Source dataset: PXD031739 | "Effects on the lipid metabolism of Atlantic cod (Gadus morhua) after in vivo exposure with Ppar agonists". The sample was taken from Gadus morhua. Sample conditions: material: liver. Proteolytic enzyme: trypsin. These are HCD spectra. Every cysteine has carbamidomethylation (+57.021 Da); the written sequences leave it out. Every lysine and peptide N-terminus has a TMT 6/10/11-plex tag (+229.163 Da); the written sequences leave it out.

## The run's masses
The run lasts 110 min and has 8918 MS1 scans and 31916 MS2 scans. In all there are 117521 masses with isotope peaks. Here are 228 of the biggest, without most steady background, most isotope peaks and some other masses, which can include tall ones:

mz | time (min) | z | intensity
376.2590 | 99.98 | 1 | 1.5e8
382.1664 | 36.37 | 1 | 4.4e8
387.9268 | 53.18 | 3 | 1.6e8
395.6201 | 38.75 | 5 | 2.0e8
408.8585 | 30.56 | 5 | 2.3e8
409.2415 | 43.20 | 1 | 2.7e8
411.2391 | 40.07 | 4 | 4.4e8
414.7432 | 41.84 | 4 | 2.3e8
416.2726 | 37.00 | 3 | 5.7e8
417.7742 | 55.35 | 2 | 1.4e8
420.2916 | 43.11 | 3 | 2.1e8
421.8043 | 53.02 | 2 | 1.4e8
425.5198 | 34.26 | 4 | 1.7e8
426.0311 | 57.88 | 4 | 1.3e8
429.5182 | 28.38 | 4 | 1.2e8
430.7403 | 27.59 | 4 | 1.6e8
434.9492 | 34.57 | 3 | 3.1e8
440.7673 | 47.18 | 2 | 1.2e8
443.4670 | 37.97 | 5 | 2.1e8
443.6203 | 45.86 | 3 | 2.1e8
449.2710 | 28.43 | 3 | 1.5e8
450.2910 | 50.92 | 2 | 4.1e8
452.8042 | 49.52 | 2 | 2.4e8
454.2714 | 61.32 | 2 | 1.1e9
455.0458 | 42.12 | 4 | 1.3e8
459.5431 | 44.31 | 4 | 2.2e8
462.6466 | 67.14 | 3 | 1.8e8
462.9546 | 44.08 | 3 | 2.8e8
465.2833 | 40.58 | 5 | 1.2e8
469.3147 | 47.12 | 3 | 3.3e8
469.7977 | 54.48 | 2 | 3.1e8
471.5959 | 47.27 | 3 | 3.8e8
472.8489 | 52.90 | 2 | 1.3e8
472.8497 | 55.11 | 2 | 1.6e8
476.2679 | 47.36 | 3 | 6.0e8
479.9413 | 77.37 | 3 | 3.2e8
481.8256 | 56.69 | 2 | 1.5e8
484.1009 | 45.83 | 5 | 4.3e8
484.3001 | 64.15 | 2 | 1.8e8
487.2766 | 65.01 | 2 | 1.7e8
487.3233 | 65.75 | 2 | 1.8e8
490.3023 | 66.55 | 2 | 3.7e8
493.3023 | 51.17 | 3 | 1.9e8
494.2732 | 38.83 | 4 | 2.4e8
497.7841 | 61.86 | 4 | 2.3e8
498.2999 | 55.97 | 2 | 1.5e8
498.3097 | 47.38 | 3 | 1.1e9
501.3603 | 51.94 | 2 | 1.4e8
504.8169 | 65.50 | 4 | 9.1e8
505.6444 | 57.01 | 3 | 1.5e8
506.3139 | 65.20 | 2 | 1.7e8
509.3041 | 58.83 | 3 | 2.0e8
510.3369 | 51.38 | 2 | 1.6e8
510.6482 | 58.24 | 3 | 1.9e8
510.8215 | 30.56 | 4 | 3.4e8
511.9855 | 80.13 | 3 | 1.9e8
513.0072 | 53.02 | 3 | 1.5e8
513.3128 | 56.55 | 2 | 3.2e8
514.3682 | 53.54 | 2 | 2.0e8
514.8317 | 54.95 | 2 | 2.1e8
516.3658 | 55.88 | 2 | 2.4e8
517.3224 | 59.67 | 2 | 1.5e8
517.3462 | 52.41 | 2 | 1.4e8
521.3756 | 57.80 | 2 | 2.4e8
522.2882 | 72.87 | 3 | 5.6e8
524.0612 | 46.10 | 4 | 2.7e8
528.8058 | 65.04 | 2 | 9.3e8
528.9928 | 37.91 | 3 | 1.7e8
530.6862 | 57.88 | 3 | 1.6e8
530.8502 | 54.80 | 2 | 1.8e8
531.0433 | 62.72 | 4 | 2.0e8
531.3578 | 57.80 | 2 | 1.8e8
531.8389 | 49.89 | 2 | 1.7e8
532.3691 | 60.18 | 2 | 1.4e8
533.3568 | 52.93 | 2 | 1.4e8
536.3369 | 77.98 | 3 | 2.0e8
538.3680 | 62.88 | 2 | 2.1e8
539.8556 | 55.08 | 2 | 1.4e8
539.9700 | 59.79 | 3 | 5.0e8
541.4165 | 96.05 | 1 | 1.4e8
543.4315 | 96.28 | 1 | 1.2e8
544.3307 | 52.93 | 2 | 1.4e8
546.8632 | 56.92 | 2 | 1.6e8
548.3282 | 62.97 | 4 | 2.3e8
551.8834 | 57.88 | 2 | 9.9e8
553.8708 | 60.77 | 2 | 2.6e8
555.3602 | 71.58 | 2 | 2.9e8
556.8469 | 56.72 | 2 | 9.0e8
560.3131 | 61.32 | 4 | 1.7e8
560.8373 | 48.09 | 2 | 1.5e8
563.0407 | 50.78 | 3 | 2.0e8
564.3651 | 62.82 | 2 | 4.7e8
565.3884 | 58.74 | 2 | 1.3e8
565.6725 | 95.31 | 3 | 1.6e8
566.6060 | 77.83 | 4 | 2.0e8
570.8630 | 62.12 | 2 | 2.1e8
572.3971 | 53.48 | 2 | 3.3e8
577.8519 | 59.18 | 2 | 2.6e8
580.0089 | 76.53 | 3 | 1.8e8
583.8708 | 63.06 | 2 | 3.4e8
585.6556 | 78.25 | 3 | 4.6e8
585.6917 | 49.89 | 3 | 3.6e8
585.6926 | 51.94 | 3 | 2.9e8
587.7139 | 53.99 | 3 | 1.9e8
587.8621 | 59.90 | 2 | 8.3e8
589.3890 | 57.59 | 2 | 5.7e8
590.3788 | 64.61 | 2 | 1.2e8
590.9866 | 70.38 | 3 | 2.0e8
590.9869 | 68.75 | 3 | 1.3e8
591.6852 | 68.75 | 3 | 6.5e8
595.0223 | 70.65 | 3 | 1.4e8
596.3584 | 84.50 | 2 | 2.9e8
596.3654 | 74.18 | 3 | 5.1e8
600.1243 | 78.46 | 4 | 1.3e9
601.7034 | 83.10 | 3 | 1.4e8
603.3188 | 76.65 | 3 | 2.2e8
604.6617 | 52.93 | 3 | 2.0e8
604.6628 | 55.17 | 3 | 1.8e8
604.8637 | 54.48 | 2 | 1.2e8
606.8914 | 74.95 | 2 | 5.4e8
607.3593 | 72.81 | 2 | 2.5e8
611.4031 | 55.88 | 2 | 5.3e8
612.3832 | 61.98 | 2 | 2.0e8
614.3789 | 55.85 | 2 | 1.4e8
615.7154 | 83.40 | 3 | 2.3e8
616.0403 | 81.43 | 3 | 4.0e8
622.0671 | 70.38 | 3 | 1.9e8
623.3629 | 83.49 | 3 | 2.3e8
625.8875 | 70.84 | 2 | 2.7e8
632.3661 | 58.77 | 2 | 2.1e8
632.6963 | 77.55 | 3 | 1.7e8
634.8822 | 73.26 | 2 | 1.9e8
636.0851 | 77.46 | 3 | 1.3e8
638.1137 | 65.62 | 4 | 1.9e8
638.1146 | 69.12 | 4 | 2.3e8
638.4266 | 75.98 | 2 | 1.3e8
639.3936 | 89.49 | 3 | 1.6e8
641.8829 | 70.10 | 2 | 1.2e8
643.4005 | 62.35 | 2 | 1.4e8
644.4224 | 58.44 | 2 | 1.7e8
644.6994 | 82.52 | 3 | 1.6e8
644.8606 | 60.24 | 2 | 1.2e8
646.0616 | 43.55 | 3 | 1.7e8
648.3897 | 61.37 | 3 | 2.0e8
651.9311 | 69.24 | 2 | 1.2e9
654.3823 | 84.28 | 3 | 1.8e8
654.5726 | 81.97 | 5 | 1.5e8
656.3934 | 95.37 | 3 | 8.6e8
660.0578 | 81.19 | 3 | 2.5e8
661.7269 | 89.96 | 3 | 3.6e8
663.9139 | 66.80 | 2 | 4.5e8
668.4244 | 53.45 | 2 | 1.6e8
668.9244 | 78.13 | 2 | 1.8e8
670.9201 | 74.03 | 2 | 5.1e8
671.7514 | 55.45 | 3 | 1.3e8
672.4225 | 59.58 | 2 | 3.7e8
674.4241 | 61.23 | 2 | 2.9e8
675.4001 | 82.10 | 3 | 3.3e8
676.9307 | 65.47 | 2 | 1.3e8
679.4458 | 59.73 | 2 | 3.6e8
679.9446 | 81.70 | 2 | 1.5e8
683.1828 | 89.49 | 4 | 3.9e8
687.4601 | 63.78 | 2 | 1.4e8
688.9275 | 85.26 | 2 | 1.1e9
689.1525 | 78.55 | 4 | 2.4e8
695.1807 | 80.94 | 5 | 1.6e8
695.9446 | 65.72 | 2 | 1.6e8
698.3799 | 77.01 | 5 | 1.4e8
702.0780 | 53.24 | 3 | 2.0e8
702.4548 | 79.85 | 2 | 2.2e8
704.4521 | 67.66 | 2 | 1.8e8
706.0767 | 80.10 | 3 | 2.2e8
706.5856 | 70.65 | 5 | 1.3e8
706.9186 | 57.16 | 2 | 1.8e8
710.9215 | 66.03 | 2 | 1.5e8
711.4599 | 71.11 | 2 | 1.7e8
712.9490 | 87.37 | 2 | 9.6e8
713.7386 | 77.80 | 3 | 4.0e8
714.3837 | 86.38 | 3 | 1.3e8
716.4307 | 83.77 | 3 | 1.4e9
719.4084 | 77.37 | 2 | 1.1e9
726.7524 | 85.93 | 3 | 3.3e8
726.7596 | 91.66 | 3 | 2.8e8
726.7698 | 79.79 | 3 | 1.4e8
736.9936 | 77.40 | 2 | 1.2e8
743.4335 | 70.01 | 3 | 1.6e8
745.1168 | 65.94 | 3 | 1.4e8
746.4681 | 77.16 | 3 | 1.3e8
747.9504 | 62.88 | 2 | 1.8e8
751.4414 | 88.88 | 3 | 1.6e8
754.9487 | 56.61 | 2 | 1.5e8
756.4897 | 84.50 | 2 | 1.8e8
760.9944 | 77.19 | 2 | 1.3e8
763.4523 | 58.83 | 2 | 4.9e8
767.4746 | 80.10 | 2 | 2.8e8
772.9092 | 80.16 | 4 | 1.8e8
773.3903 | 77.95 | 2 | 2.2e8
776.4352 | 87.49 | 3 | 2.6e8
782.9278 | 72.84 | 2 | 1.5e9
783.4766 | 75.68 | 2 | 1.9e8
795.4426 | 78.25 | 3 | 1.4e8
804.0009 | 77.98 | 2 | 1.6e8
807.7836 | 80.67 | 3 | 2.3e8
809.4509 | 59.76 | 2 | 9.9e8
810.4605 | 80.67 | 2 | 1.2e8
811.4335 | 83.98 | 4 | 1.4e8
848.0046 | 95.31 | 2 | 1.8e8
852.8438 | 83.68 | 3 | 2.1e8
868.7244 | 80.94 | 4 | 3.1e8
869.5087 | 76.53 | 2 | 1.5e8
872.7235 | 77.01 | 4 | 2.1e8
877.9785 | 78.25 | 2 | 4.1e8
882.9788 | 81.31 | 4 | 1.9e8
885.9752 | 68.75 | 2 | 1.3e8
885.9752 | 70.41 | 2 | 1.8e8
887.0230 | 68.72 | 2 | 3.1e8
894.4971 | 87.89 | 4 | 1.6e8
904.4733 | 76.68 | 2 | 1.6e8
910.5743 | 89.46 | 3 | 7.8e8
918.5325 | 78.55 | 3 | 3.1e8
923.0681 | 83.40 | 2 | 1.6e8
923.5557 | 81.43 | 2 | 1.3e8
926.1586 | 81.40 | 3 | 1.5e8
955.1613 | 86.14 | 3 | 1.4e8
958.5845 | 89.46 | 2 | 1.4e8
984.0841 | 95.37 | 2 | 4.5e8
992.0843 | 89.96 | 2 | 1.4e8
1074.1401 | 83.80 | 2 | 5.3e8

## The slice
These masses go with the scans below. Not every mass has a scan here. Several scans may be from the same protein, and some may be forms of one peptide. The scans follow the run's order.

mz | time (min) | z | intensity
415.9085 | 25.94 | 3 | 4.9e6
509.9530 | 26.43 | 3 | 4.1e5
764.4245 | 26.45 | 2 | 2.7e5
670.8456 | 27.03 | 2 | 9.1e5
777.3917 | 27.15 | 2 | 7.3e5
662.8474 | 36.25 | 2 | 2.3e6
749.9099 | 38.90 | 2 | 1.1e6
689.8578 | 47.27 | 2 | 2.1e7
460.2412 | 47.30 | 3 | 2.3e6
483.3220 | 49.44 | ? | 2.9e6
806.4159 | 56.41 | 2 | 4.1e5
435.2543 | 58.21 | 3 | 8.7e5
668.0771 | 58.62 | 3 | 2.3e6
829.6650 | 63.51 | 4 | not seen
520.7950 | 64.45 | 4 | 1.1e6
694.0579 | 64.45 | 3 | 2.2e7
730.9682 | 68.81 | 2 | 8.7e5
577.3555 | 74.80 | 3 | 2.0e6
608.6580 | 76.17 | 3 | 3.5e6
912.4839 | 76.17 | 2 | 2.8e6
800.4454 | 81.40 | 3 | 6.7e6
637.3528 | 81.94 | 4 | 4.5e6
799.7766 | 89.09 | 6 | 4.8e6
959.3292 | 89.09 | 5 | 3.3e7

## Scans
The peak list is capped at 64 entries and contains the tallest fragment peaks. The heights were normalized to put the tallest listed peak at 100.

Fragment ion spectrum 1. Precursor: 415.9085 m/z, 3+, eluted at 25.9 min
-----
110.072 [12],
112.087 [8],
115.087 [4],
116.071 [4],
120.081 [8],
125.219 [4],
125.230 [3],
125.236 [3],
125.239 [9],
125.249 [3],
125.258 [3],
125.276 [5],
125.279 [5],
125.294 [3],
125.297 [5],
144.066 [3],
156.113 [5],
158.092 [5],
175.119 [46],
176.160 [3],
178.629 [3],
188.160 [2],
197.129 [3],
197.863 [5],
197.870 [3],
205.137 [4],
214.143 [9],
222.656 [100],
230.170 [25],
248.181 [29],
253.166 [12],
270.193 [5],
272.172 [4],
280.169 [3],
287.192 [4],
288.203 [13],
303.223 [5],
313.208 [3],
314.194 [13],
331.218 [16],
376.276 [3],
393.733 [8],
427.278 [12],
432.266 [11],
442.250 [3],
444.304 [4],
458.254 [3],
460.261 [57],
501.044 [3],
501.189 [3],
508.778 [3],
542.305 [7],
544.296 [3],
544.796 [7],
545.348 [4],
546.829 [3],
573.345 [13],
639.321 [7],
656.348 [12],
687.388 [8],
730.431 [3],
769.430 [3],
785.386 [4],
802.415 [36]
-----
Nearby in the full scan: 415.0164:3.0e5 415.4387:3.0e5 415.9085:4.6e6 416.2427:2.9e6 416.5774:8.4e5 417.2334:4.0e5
Leading candidate: TEINDLRR
How sure: confident, 99%
Source protein: Keratin 93 (A0A8C5B5Q4) (or a close relative)
Fragment assignments: 175.119: y1, 444.304: y3, 222.656: y3 2+, 280.169: y4 2+, 393.733: y6 2+, 458.254: y7 2+, 331.218: b1, 460.261: b2, 573.345: b3, 687.388: b4, 802.415: b5, 158.092: y1-NH3, 313.208: y2-H2O, 314.194: y2-NH3, 427.278: y3-NH3, 214.143: y3-NH3 2+, 542.305: y4-NH3, 656.348: y5-NH3, 769.430: y6-NH3, 442.250: b2-H2O, 785.386: b5-NH3, 303.223: a1, 432.266: a2, 545.348: a3, 270.193: internal LR, 112.087: imm R-NH3, 230.170: whole tag

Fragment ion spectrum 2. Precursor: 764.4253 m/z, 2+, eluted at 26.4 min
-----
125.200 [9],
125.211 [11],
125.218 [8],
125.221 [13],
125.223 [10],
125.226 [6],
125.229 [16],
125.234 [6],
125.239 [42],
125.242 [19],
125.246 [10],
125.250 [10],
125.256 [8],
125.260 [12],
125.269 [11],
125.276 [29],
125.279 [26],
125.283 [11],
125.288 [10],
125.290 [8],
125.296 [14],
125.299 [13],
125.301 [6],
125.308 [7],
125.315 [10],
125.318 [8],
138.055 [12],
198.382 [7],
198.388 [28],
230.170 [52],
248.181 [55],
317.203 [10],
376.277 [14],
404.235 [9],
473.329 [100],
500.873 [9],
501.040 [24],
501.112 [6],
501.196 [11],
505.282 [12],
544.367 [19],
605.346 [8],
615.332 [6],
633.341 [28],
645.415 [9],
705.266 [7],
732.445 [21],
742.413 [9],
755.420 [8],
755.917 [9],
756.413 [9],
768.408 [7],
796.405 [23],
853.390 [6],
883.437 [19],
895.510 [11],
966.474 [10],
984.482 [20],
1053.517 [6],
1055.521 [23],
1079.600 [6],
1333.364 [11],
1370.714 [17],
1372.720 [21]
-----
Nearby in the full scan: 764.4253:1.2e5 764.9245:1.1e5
Leading candidate: SSTQYSTAPK
How sure: confident, 99%
Source protein: Keratin 93 (A0A8C5B5Q4) (or a close relative)
Fragment assignments: 376.277: y1, 473.329: y2, 544.367: y3, 645.415: y4, 732.445: y5, 895.510: y6, 317.203: b1, 404.235: b2, 505.282: b3, 633.341: b4, 796.405: b5, 883.437: b6, 984.482: b7, 1055.521: b8, 615.332: b4-H2O, 966.474: b7-H2O, 605.346: a4, 768.408: a5, 755.420: precursor-H2O 2+, 755.917: precursor-NH3 2+, 230.170: whole tag, 756.413: precursor-NH3 2+ iso1

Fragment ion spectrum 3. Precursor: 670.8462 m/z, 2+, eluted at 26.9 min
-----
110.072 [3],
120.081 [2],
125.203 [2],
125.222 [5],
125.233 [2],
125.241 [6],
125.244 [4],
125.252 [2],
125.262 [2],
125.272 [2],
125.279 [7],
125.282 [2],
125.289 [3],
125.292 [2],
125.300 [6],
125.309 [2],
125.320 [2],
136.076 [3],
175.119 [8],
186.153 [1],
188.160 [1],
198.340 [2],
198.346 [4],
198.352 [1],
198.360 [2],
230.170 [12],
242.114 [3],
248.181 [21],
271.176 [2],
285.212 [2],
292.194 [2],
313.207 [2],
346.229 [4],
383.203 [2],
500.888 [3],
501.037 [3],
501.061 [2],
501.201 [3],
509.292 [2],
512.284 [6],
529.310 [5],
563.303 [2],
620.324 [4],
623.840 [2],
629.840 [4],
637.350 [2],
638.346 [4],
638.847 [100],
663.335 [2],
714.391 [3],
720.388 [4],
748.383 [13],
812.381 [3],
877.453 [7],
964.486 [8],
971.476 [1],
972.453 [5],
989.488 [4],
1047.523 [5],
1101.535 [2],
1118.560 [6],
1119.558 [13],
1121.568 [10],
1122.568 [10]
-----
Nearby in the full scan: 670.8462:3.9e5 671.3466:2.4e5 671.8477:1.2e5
Leading candidate: M(+15.99)SYGQPGSIR
How sure: probable, 90%
Source protein: Keratin 93 (A0A8C5B5Q4) (or a close relative)
Fragment assignments: 175.119: y1, 529.310: y5, 714.391: y7, 877.453: y8, 964.486: y9, 812.381: b5, 271.176: y2-NH3, 512.284: y5-NH3, 563.303: b3-CH4SO, 620.324: b4-CH4SO, 748.383: b5-CH4SO, 989.488: b8-CH4SO, 638.847: precursor-CH4SO 2+, 136.076: imm Y, 230.170: whole tag

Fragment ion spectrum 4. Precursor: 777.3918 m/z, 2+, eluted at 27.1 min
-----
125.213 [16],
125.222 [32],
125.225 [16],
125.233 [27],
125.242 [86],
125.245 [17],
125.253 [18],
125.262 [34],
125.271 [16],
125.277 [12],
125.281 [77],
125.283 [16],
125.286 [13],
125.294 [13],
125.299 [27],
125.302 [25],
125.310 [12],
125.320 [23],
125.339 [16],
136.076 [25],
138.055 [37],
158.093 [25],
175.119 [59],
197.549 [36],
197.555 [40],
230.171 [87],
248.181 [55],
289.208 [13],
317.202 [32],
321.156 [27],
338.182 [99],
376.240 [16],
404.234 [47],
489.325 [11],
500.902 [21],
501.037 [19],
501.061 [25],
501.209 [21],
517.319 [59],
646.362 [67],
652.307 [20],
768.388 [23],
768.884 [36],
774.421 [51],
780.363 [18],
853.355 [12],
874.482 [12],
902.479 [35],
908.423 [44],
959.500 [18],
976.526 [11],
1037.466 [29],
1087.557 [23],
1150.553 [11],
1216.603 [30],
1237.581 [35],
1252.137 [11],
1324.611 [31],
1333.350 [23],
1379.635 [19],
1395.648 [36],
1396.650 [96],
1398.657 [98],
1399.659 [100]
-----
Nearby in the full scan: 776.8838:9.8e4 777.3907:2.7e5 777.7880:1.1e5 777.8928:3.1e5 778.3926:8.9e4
Leading candidate: SSIEQQGQEYR
How sure: confident, 99%
Source protein: Keratin 93 (A0A8C5B5Q4) (or a close relative)
Fragment assignments: 175.119: y1, 338.182: y2, 652.307: y5, 780.363: y6, 908.423: y7, 1037.466: y8, 1150.553: y9, 1237.581: y10, 317.202: b1, 404.234: b2, 517.319: b3, 646.362: b4, 774.421: b5, 902.479: b6, 959.500: b7, 1087.557: b8, 1216.603: b9, 158.093: y1-NH3, 321.156: y2-NH3, 289.208: a1, 376.240: a2, 489.325: a3, 874.482: a6, 768.388: precursor-H2O 2+, 768.884: precursor-NH3 2+, 136.076: imm Y, 230.171: whole tag

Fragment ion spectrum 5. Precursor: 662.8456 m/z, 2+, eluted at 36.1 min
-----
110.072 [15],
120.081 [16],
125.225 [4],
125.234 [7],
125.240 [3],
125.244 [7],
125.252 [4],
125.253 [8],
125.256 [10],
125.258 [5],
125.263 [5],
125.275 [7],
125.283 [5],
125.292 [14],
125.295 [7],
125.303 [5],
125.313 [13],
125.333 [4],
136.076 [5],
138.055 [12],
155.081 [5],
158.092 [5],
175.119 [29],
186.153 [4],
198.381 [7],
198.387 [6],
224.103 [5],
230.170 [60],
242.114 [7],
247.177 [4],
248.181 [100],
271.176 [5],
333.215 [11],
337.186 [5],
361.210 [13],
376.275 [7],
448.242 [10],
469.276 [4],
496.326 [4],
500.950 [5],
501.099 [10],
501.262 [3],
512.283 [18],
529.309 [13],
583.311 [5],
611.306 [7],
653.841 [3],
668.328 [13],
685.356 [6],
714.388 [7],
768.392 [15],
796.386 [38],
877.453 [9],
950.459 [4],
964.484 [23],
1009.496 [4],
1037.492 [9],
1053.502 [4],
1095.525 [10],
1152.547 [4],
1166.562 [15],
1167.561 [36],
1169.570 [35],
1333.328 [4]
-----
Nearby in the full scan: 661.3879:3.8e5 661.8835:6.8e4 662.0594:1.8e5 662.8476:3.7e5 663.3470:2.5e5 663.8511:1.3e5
Compared with scan 3, this peptide measures about 16.00 Da lighter. Shared peaks include scan 3's y1, y5, y7, y8 and y9. Shifted by that mass: that scan's b5 to 796.386.
Leading candidate: MSYGQPGSIR
How sure: confident, 99%
Source protein: Keratin 93 (A0A8C5B5Q4) (or a close relative)
Fragment assignments: 175.119: y1, 529.309: y5, 714.388: y7, 877.453: y8, 964.484: y9, 361.210: b1, 448.242: b2, 611.306: b3, 668.328: b4, 796.386: b5, 950.459: b7, 1037.492: b8, 158.092: y1-NH3, 271.176: y2-NH3, 512.283: y5-NH3, 333.215: a1, 583.311: a3, 768.392: a5, 1009.496: a8, 653.841: precursor-H2O 2+, 224.103: internal PGS-H2O, 242.114: internal PGS, 136.076: imm Y, 230.170: whole tag

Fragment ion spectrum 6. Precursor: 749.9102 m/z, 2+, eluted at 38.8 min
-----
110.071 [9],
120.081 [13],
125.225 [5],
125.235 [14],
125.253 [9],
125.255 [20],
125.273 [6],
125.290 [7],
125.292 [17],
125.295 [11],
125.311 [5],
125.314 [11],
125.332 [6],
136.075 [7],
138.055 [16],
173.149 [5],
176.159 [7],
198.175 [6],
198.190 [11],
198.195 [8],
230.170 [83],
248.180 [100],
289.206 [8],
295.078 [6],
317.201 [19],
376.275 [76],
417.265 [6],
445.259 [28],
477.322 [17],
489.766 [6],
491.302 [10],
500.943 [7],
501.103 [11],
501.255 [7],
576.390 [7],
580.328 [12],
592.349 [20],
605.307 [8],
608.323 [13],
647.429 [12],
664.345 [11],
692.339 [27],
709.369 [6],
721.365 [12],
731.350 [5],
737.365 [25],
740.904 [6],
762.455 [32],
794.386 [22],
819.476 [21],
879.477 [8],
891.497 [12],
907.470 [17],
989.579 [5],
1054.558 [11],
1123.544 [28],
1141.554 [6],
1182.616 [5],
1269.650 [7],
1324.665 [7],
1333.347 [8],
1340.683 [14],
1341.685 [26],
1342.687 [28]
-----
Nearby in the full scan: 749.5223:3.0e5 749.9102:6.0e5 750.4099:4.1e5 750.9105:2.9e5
Leading candidate: SQYEGITDK
How sure: confident, 99%
Source protein: Keratin 93 (A0A8C5B5Q4) (or a close relative)
Fragment assignments: 376.275: y1, 491.302: y2, 592.349: y3, 762.455: y5, 891.497: y6, 1054.558: y7, 1182.616: y8, 317.201: b1, 445.259: b2, 608.323: b3, 737.365: b4, 794.386: b5, 907.470: b6, 1123.544: b8, 289.206: a1, 417.265: a2, 580.328: a3, 709.369: a4, 879.477: a6, 740.904: precursor-H2O 2+, 136.075: imm Y, 230.170: whole tag

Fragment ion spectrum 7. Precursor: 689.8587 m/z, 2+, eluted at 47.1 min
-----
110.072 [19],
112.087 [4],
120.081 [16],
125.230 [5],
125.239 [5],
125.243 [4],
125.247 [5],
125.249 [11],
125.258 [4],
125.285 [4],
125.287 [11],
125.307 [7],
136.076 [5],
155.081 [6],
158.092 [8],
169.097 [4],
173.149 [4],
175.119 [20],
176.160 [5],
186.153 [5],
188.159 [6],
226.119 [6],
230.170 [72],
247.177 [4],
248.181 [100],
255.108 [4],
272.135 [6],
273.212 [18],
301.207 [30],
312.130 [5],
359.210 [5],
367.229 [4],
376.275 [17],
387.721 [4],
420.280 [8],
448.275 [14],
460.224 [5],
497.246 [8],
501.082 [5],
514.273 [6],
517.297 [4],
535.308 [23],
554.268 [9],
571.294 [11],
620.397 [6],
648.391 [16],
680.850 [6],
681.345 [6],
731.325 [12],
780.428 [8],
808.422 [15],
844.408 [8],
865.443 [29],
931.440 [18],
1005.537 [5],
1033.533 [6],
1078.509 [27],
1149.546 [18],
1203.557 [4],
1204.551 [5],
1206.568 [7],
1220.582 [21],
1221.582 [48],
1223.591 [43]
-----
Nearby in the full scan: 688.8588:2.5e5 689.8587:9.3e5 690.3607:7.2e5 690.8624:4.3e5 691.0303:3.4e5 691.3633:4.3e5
Leading candidate: AFSLCGPAGNR
How sure: confident, 99%
Source protein: Keratin 93 (A0A8C5B5Q4) (or a close relative)
Fragment assignments: 175.119: y1, 514.273: y5, 571.294: y6, 731.325: y7, 844.408: y8, 931.440: y9, 1078.509: y10, 301.207: b1, 448.275: b2, 535.308: b3, 648.391: b4, 808.422: b5, 865.443: b6, 1033.533: b8, 158.092: y1-NH3, 272.135: y2-NH3, 497.246: y5-NH3, 554.268: y6-NH3, 517.297: b3-H2O, 273.212: a1, 420.280: a2, 620.397: a4, 780.428: a5, 1005.537: a8, 680.850: precursor-H2O 2+, 681.345: precursor-NH3 2+, 226.119: internal GPA, 112.087: imm R-NH3, 120.081: imm F, 230.170: whole tag

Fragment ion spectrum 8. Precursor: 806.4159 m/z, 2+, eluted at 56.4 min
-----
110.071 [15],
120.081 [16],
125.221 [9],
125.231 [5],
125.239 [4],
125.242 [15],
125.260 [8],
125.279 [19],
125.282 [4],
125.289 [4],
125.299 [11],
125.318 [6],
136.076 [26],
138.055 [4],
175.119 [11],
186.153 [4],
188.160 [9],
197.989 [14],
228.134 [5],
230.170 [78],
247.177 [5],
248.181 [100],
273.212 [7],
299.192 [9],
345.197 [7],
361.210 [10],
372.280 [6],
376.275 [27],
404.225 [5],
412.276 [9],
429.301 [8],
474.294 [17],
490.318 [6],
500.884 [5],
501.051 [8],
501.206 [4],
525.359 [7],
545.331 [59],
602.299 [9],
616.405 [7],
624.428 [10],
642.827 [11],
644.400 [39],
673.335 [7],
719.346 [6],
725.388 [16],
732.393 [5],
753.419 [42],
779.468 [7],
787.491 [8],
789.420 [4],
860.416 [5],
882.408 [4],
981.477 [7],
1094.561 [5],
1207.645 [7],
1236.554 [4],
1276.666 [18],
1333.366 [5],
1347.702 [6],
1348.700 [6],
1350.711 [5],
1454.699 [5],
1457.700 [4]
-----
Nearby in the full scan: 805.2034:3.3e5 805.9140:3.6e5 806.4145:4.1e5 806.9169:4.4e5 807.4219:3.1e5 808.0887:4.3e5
Leading candidate: DQEAWFNDK with an M+1 precursor
How sure: unlikely, 25%
Source protein: Keratin 93 (A0A8C5B5Q4) (or a close relative), if the peptide is right
Fragment assignments: 376.275: y1, 345.197: b1, 602.299: b3, 673.335: b4, 120.081: imm F, 230.170: whole tag

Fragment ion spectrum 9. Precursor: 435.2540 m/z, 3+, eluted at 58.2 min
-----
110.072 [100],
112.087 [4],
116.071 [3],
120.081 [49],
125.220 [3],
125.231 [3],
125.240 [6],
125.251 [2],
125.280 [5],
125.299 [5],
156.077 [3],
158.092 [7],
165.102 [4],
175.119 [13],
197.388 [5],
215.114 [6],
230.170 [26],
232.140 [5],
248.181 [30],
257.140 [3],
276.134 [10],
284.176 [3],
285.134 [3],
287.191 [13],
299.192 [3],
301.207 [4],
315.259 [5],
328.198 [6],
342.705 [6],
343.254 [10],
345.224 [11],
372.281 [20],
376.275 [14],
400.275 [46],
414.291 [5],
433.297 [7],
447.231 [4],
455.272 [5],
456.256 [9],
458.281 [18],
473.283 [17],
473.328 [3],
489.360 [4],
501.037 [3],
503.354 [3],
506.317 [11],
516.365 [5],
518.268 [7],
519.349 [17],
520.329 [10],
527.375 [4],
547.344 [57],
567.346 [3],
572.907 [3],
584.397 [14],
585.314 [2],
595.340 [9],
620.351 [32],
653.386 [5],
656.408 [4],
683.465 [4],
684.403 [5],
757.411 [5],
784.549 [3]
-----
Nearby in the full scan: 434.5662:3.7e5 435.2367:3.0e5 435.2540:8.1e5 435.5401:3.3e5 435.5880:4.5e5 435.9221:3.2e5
Leading candidate: GIFHFQLGR
How sure: confident, 99%
Source protein: RNA polymerase II subunit A C-terminal domain phosphatase (CTDP1, A0A8C5ADZ3)
Fragment assignments: 175.119: y1, 232.140: y2, 345.224: y3, 473.283: y4, 620.351: y5, 757.411: y6, 287.191: b1, 400.275: b2, 547.344: b3, 684.403: b4, 342.705: b4 2+, 158.092: y1-NH3, 215.114: y2-NH3, 328.198: y3-NH3, 455.272: y4-H2O, 456.256: y4-NH3, 372.281: a2, 519.349: a3, 656.408: a4, 257.140: internal FH-CO, 276.134: internal FQ, 285.134: internal FH, 110.072: imm H, 112.087: imm R-NH3, 120.081: imm F, 230.170: whole tag

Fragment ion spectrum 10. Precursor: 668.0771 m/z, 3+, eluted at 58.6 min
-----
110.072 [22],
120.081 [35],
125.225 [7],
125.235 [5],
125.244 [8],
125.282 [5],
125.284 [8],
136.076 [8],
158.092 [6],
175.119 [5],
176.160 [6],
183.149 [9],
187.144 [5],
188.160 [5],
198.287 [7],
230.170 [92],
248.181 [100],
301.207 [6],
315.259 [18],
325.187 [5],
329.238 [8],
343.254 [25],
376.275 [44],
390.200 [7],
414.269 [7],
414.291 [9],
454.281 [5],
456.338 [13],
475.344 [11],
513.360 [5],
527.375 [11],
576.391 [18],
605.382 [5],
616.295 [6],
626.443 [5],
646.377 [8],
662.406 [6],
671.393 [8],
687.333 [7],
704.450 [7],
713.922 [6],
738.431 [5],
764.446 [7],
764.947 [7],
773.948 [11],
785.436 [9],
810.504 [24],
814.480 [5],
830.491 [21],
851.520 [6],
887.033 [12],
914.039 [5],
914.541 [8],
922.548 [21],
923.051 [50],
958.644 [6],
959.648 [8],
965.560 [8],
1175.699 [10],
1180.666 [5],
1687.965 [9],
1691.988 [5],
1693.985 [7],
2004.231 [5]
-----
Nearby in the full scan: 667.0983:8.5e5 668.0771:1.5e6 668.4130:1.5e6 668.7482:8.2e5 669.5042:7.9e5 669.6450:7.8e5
Leading candidate: LLASGRPINFQTVK
How sure: confident, 99%
Source protein: Uncharacterized protein (A0A8C4ZVG1)
Fragment assignments: 376.275: y1, 475.344: y2, 576.391: y3, 704.450: y4, 851.520: y5, 965.560: y6, 1175.699: y8, 738.431: y11 2+, 773.948: y12 2+, 830.491: y13 2+, 343.254: b1, 456.338: b2, 527.375: b3, 414.269: b6 2+, 713.922: b11 2+, 764.446: b12 2+, 764.947: y12-H2O 2+, 810.504: b6-NH3, 454.281: b7-NH3 2+, 315.259: a1, 662.406: precursor-NH3 3+, 325.187: internal PIN, 120.081: imm F, 230.170: whole tag

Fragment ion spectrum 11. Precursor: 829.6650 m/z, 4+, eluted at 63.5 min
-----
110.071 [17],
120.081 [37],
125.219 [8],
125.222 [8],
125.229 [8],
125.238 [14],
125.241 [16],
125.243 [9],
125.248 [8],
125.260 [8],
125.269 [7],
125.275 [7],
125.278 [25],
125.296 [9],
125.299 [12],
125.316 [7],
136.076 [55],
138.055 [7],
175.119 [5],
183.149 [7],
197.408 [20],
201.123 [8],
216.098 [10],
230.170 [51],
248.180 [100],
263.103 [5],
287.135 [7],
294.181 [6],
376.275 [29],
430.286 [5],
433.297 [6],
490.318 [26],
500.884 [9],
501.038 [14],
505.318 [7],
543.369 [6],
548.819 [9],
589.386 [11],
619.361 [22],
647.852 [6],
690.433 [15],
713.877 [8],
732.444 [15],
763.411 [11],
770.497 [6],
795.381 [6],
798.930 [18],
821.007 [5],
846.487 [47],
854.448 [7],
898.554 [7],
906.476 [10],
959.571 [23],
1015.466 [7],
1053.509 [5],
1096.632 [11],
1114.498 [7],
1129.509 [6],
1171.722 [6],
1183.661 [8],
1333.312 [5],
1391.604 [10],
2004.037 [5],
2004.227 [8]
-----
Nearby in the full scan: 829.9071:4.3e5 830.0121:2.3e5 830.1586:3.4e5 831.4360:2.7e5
Leading candidate: GGYGSGSYGNFDLSQAVDQSHINLNEK
How sure: confident, 99%
Source protein: Keratin 93 (A0A8C5B5Q4) (or a close relative)
Fragment assignments: 376.275: y1, 505.318: y2, 619.361: y3, 732.444: y4, 846.487: y5, 959.571: y6, 1096.632: y7, 548.819: y7 2+, 1183.661: y8, 713.877: y10 2+, 763.411: y11 2+, 798.930: y12 2+, 906.476: y14 2+, 795.381: b7, 1015.466: b9, 1129.509: b10, 1391.604: b12, 647.852: y9-NH3 2+, 854.448: y13-NH3 2+, 201.123: internal LS, 216.098: internal SQ, 263.103: internal FD, 287.135: internal SQA, 110.071: imm H, 120.081: imm F, 136.076: imm Y, 230.170: whole tag

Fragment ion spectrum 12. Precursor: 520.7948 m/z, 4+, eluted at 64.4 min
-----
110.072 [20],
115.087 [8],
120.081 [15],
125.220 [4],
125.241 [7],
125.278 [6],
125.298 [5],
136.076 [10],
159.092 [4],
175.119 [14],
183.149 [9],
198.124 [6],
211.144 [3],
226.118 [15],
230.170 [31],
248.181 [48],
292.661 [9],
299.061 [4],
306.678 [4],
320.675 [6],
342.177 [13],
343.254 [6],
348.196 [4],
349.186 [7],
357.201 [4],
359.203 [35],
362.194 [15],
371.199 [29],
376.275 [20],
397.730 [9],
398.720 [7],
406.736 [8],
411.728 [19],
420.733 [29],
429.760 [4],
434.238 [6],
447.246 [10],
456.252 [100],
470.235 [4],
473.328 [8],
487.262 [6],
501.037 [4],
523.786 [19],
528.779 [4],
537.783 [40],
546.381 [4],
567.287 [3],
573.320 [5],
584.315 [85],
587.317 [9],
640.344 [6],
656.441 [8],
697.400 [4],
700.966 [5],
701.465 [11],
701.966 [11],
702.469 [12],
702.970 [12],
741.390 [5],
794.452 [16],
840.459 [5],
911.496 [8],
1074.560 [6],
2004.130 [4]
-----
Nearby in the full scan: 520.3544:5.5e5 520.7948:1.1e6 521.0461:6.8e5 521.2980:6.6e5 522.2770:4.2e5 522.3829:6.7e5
Leading candidate: LCHTVAYVLPLPQPSR
How sure: confident, 99%
Source protein: Microsomal glutathione S-transferase 1 (A0A8C5AZ06)
Fragment assignments: 175.119: y1, 359.203: y3, 487.262: y4, 584.315: y5, 292.661: y5 2+, 697.400: y6, 794.452: y7, 397.730: y7 2+, 343.254: b1, 640.344: b3, 320.675: b3 2+, 741.390: b4, 371.199: b4 2+, 840.459: b5, 420.733: b5 2+, 911.496: b6, 456.252: b6 2+, 1074.560: b7, 537.783: b7 2+, 587.317: b8 2+, 342.177: y3-NH3, 470.235: y4-NH3, 567.287: y5-NH3, 362.194: b4-H2O 2+, 411.728: b5-H2O 2+, 447.246: b6-H2O 2+, 528.779: b7-H2O 2+, 183.149: internal LP-CO, 198.124: internal PQ-CO, 211.144: internal LP, 226.118: internal PQ, 110.072: imm H, 136.076: imm Y, 230.170: whole tag

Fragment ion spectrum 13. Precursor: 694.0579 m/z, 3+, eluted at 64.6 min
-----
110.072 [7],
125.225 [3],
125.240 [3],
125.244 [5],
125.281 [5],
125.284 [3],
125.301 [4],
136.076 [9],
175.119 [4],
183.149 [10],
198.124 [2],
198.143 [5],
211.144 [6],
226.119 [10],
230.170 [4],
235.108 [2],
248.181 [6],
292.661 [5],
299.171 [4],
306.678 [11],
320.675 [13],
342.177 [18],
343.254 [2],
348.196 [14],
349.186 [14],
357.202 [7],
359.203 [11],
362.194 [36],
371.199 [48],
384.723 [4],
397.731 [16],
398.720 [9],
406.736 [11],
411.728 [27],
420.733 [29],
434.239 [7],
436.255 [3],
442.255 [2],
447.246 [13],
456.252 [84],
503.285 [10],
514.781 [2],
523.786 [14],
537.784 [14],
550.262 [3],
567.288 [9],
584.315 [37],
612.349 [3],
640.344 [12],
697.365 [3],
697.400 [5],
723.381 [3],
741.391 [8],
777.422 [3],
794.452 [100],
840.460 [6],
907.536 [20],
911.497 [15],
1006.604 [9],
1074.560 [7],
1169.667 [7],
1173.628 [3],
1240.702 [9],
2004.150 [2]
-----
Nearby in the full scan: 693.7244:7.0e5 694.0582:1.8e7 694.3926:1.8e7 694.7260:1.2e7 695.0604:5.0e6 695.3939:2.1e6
The same neutral mass as scan 12, at another charge and at about the same time. Shared peaks include that scan's b7 2+, y1, y3, y5, y5 2+, y6, y7 and y7 2+.
Leading candidate: LCHTVAYVLPLPQPSR
How sure: confident, 99%
Source protein: Microsomal glutathione S-transferase 1 (A0A8C5AZ06)
Fragment assignments: 175.119: y1, 359.203: y3, 584.315: y5, 292.661: y5 2+, 697.400: y6, 794.452: y7, 397.731: y7 2+, 907.536: y8, 1006.604: y9, 1169.667: y10, 1240.702: y11, 343.254: b1, 503.285: b2, 640.344: b3, 320.675: b3 2+, 741.391: b4, 371.199: b4 2+, 840.460: b5, 420.733: b5 2+, 911.497: b6, 456.252: b6 2+, 1074.560: b7, 537.784: b7 2+, 1173.628: b8, 342.177: y3-NH3, 567.288: y5-NH3, 777.422: y7-NH3, 723.381: b4-H2O, 362.194: b4-H2O 2+, 411.728: b5-H2O 2+, 447.246: b6-H2O 2+, 612.349: a3, 183.149: internal LP-CO, 198.124: internal PQ-CO, 211.144: internal LP, 226.119: internal PQ, 235.108: internal AY, 436.255: internal PLPQ, 110.072: imm H, 136.076: imm Y, 230.170: whole tag

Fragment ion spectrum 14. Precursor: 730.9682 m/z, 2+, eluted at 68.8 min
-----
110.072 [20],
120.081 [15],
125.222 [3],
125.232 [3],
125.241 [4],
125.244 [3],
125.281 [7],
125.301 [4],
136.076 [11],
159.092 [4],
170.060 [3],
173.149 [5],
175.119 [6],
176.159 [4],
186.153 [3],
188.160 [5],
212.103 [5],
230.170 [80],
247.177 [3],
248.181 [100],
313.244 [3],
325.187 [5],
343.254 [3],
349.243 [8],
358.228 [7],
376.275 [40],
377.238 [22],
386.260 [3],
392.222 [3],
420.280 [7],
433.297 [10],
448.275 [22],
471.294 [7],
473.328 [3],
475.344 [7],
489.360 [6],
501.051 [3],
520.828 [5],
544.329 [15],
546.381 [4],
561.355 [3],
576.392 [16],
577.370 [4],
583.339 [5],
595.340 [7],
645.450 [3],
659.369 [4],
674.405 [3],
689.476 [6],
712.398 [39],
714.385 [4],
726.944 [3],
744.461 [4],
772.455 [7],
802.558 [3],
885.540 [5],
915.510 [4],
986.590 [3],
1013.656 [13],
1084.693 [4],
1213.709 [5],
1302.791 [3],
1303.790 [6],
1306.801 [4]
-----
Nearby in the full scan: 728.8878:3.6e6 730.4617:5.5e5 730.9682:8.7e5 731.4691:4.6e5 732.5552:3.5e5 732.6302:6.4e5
Leading candidate: FAPNLITVK
How sure: confident, 99%
Source protein: RNA polymerase II subunit A C-terminal domain phosphatase (CTDP1, A0A8C5ADZ3)
Fragment assignments: 376.275: y1, 475.344: y2, 576.392: y3, 689.476: y4, 802.558: y5, 1013.656: y7, 1084.693: y8, 377.238: b1, 448.275: b2, 659.369: b4, 772.455: b5, 885.540: b6, 986.590: b7, 349.243: a1, 420.280: a2, 744.461: a5, 325.187: internal PNL, 120.081: imm F, 230.170: whole tag

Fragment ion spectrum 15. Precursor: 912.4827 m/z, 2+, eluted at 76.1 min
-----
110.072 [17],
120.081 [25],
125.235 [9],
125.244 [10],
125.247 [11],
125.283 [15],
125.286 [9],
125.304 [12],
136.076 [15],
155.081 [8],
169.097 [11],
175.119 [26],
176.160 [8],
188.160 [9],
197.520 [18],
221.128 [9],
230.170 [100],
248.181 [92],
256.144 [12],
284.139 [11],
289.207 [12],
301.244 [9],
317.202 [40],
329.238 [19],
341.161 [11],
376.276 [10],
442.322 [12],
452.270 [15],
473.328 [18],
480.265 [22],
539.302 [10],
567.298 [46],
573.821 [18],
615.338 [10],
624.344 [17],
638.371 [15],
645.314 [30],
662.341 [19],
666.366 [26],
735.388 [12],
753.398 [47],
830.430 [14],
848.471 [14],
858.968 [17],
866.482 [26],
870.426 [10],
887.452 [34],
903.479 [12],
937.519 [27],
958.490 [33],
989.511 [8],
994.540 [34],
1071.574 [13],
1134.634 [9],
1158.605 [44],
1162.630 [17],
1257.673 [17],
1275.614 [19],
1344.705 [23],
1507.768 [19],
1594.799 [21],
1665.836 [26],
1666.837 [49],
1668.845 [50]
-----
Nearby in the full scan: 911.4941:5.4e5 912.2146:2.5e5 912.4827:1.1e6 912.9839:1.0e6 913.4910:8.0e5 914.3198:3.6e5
Leading candidate: SYSVSLAGPAPWGFR
How sure: confident, 99%
Source protein: PDZ domain-containing protein (A0A8C5APQ5)
Fragment assignments: 175.119: y1, 662.341: y5, 830.430: y7, 887.452: y8, 958.490: y9, 1071.574: y10, 1158.605: y11, 1257.673: y12, 1344.705: y13, 1507.768: y14, 317.202: b1, 480.265: b2, 567.298: b3, 666.366: b4, 753.398: b5, 866.482: b6, 937.519: b7, 994.540: b8, 1162.630: b10, 645.314: y5-NH3, 870.426: y8-NH3, 735.388: b5-H2O, 848.471: b6-H2O, 289.207: a1, 452.270: a2, 539.302: a3, 638.371: a4, 1134.634: a10, 903.479: precursor-H2O 2+, 155.081: internal GP, 169.097: internal PA, 256.144: internal PW-CO, 284.139: internal PW, 341.161: internal PWG, 120.081: imm F, 136.076: imm Y, 230.170: whole tag

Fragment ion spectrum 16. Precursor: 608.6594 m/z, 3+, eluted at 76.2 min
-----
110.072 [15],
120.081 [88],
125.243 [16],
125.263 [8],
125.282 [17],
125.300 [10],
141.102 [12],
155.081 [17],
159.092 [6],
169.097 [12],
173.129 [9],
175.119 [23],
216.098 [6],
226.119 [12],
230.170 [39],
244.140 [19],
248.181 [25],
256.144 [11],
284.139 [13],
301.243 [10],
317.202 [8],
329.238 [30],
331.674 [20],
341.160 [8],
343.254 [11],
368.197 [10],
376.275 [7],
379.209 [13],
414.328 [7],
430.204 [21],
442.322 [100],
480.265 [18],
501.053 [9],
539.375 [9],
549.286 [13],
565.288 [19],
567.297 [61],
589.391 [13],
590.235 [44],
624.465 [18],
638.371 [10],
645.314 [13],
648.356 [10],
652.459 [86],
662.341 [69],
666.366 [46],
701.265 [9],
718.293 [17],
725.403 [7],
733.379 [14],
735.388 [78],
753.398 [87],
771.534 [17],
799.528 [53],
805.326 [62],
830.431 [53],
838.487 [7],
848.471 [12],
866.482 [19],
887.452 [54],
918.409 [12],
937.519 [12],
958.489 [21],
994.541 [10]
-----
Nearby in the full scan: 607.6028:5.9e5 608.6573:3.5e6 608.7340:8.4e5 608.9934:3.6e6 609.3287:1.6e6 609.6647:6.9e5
The same neutral mass as scan 15, in a different charge state and at about the same time. The peaks in common include scan 15's b6, b7, b8, y1, y5, y7, y8 and y9.
Leading candidate: SYSVSLAGPAPWGFR
How sure: confident, 99%
Source protein: PDZ domain-containing protein (A0A8C5APQ5)
Fragment assignments: 175.119: y1, 379.209: y3, 565.288: y4, 662.341: y5, 331.674: y5 2+, 733.379: y6, 830.431: y7, 887.452: y8, 958.489: y9, 317.202: b1, 480.265: b2, 567.297: b3, 666.366: b4, 753.398: b5, 866.482: b6, 937.519: b7, 994.541: b8, 645.314: y5-NH3, 549.286: b3-H2O, 648.356: b4-H2O, 735.388: b5-H2O, 848.471: b6-H2O, 638.371: a4, 725.403: a5, 838.487: a6, 141.102: internal PA-CO, 155.081: internal GP, 169.097: internal PA, 226.119: internal AGP, 256.144: internal PW-CO, 284.139: internal PW, 341.160: internal PWG, 120.081: imm F, 159.092: imm W, 230.170: whole tag

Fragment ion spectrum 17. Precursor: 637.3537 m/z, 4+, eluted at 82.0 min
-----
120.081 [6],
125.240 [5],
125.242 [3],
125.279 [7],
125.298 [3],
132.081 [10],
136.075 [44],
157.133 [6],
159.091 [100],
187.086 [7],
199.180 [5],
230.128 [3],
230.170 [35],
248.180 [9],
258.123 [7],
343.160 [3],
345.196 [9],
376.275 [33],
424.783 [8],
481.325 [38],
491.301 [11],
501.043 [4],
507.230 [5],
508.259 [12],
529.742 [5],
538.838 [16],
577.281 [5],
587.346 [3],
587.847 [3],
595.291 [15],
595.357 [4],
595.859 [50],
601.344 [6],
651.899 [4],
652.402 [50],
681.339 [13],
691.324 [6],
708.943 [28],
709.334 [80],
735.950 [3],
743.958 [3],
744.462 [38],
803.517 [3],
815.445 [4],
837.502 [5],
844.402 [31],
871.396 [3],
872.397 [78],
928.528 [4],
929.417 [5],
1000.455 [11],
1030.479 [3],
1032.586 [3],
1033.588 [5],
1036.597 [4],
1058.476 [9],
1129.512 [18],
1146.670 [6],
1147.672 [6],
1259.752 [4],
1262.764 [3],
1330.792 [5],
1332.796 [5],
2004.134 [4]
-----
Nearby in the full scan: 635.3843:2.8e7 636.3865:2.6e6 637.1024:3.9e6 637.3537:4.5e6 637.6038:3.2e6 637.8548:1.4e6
Leading candidate: DYSNYWAIINDLKDK with an M+1 precursor
How sure: confident, 99%
Source protein: Keratin 93 (A0A8C5B5Q4) (or a close relative)
Fragment assignments: 376.275: y1, 491.301: y2, 424.783: y3 2+, 481.325: y4 2+, 538.838: y5 2+, 595.859: y6 2+, 652.402: y7 2+, 708.943: y8 2+, 744.462: y9 2+, 837.502: y10 2+, 345.196: b1, 508.259: b2, 595.291: b3, 709.334: b4, 872.397: b5, 1058.476: b6, 1129.512: b7, 587.346: y6-NH3 2+, 735.950: y9-NH3 2+, 577.281: b3-H2O, 691.324: b4-H2O, 681.339: a4, 844.402: a5, 1030.479: a6, 230.128: internal WA-CO, 258.123: internal WA, 343.160: internal IND, 136.075: imm Y, 159.091: imm W, 230.170: whole tag, 587.847: y6-NH3 2+ iso1

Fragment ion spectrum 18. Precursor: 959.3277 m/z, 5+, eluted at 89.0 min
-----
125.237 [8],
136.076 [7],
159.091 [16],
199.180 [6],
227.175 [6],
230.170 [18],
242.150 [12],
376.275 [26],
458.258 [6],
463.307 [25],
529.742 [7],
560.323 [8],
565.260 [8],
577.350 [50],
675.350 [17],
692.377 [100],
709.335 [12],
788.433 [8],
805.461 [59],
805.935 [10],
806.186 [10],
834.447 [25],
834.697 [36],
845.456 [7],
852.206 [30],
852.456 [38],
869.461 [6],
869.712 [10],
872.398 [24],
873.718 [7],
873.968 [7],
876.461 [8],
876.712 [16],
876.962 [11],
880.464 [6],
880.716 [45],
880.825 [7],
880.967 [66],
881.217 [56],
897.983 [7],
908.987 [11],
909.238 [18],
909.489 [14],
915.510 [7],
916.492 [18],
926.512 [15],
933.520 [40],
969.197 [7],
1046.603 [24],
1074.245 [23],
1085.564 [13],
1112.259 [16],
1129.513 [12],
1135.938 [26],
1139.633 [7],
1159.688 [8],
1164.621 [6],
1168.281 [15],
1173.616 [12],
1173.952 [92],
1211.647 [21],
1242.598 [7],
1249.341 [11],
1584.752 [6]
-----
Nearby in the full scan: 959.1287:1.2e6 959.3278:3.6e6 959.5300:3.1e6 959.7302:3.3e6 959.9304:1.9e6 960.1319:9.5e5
Leading candidate: DYSNYWAIINDLKDKIHGATVDNANILLQIDNSK with an M+1 precursor
How sure: likely, 75%
Competing matches: DYSNYWAIINDLKDKIHGATVDNAN(+0.98)ILLQIDNSK [unlikely, 10%]; DYSNYWAIINDLKDKIHGATVDN(+0.98)ANILLQIDNSK [unlikely, 10%]
Deamidation and a 13C precursor both add about 1 Da.
Source protein: Keratin 93 (A0A8C5B5Q4) (or a close relative)
Fragment assignments under the best match: 376.275: y1, 463.307: y2, 577.350: y3, 692.377: y4, 805.461: y5, 933.520: y6, 1046.603: y7, 1159.688: y8, 709.335: b4, 872.398: b5, 1129.513: b7, 1242.598: b8, 1584.752: b11, 1085.564: b14 2+, 880.825: b16 3+, 926.512: b17 3+, 969.197: b19 3+, 1074.245: b22 3+, 1112.259: b23 3+, 1135.938: b24 3+, 1173.952: b25 3+, 1211.647: b26 3+, 1249.341: b27 3+, 560.323: y3-NH3, 675.350: y4-NH3, 788.433: y5-NH3, 915.510: y6-H2O, 916.492: y6-NH3, 458.258: y6-H2O 2+, 199.180: internal II-CO, 227.175: internal II, 242.150: internal LQ, 136.076: imm Y, 159.091: imm W, 230.170: whole tag

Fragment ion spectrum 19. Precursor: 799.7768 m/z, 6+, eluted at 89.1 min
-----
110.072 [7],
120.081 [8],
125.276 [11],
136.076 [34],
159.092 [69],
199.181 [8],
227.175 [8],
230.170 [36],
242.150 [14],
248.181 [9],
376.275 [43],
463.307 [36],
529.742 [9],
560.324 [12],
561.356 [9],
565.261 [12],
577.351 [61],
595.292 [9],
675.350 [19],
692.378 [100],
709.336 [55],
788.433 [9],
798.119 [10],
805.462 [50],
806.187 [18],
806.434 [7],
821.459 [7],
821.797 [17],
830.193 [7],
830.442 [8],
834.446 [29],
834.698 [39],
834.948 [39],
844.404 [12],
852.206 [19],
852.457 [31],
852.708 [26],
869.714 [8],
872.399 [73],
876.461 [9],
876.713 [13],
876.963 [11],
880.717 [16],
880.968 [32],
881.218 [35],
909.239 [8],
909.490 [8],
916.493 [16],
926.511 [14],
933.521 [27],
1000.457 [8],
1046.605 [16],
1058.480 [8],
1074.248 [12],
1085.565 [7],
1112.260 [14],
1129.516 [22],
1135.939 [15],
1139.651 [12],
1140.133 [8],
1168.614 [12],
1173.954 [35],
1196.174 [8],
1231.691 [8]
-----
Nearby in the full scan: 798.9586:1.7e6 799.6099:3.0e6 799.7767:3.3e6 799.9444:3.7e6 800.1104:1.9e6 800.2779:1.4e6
Leading candidate: DYSNYWAIINDLKDKIHGATVDNANILLQIDNSK with an M+2 precursor
How sure: probable, 90%
Source protein: Keratin 93 (A0A8C5B5Q4) (or a close relative)
Fragment assignments: 376.275: y1, 463.307: y2, 577.351: y3, 692.378: y4, 805.462: y5, 933.521: y6, 1046.605: y7, 595.292: b3, 709.336: b4, 872.399: b5, 1058.480: b6, 1129.516: b7, 1085.565: b14 2+, 926.511: b17 3+, 1074.248: b22 3+, 1112.260: b23 3+, 1135.939: b24 3+, 1173.954: b25 3+, 560.324: y3-NH3, 675.350: y4-NH3, 788.433: y5-NH3, 916.493: y6-NH3, 844.404: a5, 199.181: internal II-CO, 227.175: internal II, 242.150: internal LQ, 110.072: imm H, 136.076: imm Y, 159.092: imm W, 230.170: whole tag

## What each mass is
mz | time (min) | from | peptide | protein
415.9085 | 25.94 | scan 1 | TEINDLRR | Keratin 93 (A0A8C5B5Q4) (or a close relative)
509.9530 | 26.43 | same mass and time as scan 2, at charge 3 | SSTQYSTAPK | Keratin 93 (A0A8C5B5Q4) (or a close relative)
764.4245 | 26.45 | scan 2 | SSTQYSTAPK | Keratin 93 (A0A8C5B5Q4) (or a close relative)
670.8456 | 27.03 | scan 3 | M(+15.99)SYGQPGSIR | Keratin 93 (A0A8C5B5Q4) (or a close relative)
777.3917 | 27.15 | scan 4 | SSIEQQGQEYR | Keratin 93 (A0A8C5B5Q4) (or a close relative)
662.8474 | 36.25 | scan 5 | MSYGQPGSIR | Keratin 93 (A0A8C5B5Q4) (or a close relative)
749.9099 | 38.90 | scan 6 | SQYEGITDK | Keratin 93 (A0A8C5B5Q4) (or a close relative)
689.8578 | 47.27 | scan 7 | AFSLCGPAGNR | Keratin 93 (A0A8C5B5Q4) (or a close relative)
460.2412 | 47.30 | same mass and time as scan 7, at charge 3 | AFSLCGPAGNR | Keratin 93 (A0A8C5B5Q4) (or a close relative)
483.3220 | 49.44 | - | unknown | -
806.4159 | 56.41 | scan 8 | DQEAWFNDK with an M+1 precursor (only a guess) | Keratin 93 (A0A8C5B5Q4) (or a close relative), if the peptide is right
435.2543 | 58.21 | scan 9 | GIFHFQLGR | CTDP1
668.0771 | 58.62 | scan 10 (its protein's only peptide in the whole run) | LLASGRPINFQTVK | Uncharacterized protein (A0A8C4ZVG1) (rests on one peptide)
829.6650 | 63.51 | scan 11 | GGYGSGSYGNFDLSQAVDQSHINLNEK | Keratin 93 (A0A8C5B5Q4) (or a close relative)
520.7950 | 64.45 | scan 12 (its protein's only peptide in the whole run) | LCHTVAYVLPLPQPSR | Microsomal glutathione S-transferase 1 (A0A8C5AZ06) (rests on one peptide)
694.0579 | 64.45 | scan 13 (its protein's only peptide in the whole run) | LCHTVAYVLPLPQPSR | Microsomal glutathione S-transferase 1 (A0A8C5AZ06) (rests on one peptide)
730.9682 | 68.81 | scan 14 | FAPNLITVK | CTDP1
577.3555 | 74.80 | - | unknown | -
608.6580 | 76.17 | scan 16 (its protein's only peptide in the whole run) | SYSVSLAGPAPWGFR | PDZ domain-containing protein (A0A8C5APQ5) (rests on one peptide)
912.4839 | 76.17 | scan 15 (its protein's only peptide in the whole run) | SYSVSLAGPAPWGFR | PDZ domain-containing protein (A0A8C5APQ5) (rests on one peptide)
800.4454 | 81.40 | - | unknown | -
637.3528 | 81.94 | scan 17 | DYSNYWAIINDLKDK with an M+1 precursor | Keratin 93 (A0A8C5B5Q4) (or a close relative)
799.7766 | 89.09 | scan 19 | DYSNYWAIINDLKDKIHGATVDNANILLQIDNSK with an M+2 precursor | Keratin 93 (A0A8C5B5Q4) (or a close relative)
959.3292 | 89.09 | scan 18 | DYSNYWAIINDLKDKIHGATVDNANILLQIDNSK with an M+1 precursor (uncertain) | Keratin 93 (A0A8C5B5Q4) (or a close relative)

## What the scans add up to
- Scans 1, 2, 3, 4, 5, 6, 7, 11, 17, 18 and 19: 9 peptides of Keratin 93 (A0A8C5B5Q4). These scans cover residues 8-17, 21-41, 73-99, 144-177, 272-280, 312-319 and 372-382 of its 460 residues. Scan 8 may belong here too.
- Scans 9 and 14: 2 peptides of RNA polymerase II subunit A C-terminal domain phosphatase (CTDP1, A0A8C5ADZ3). These scans cover residues 204-212 and 306-314 of its 1057 residues.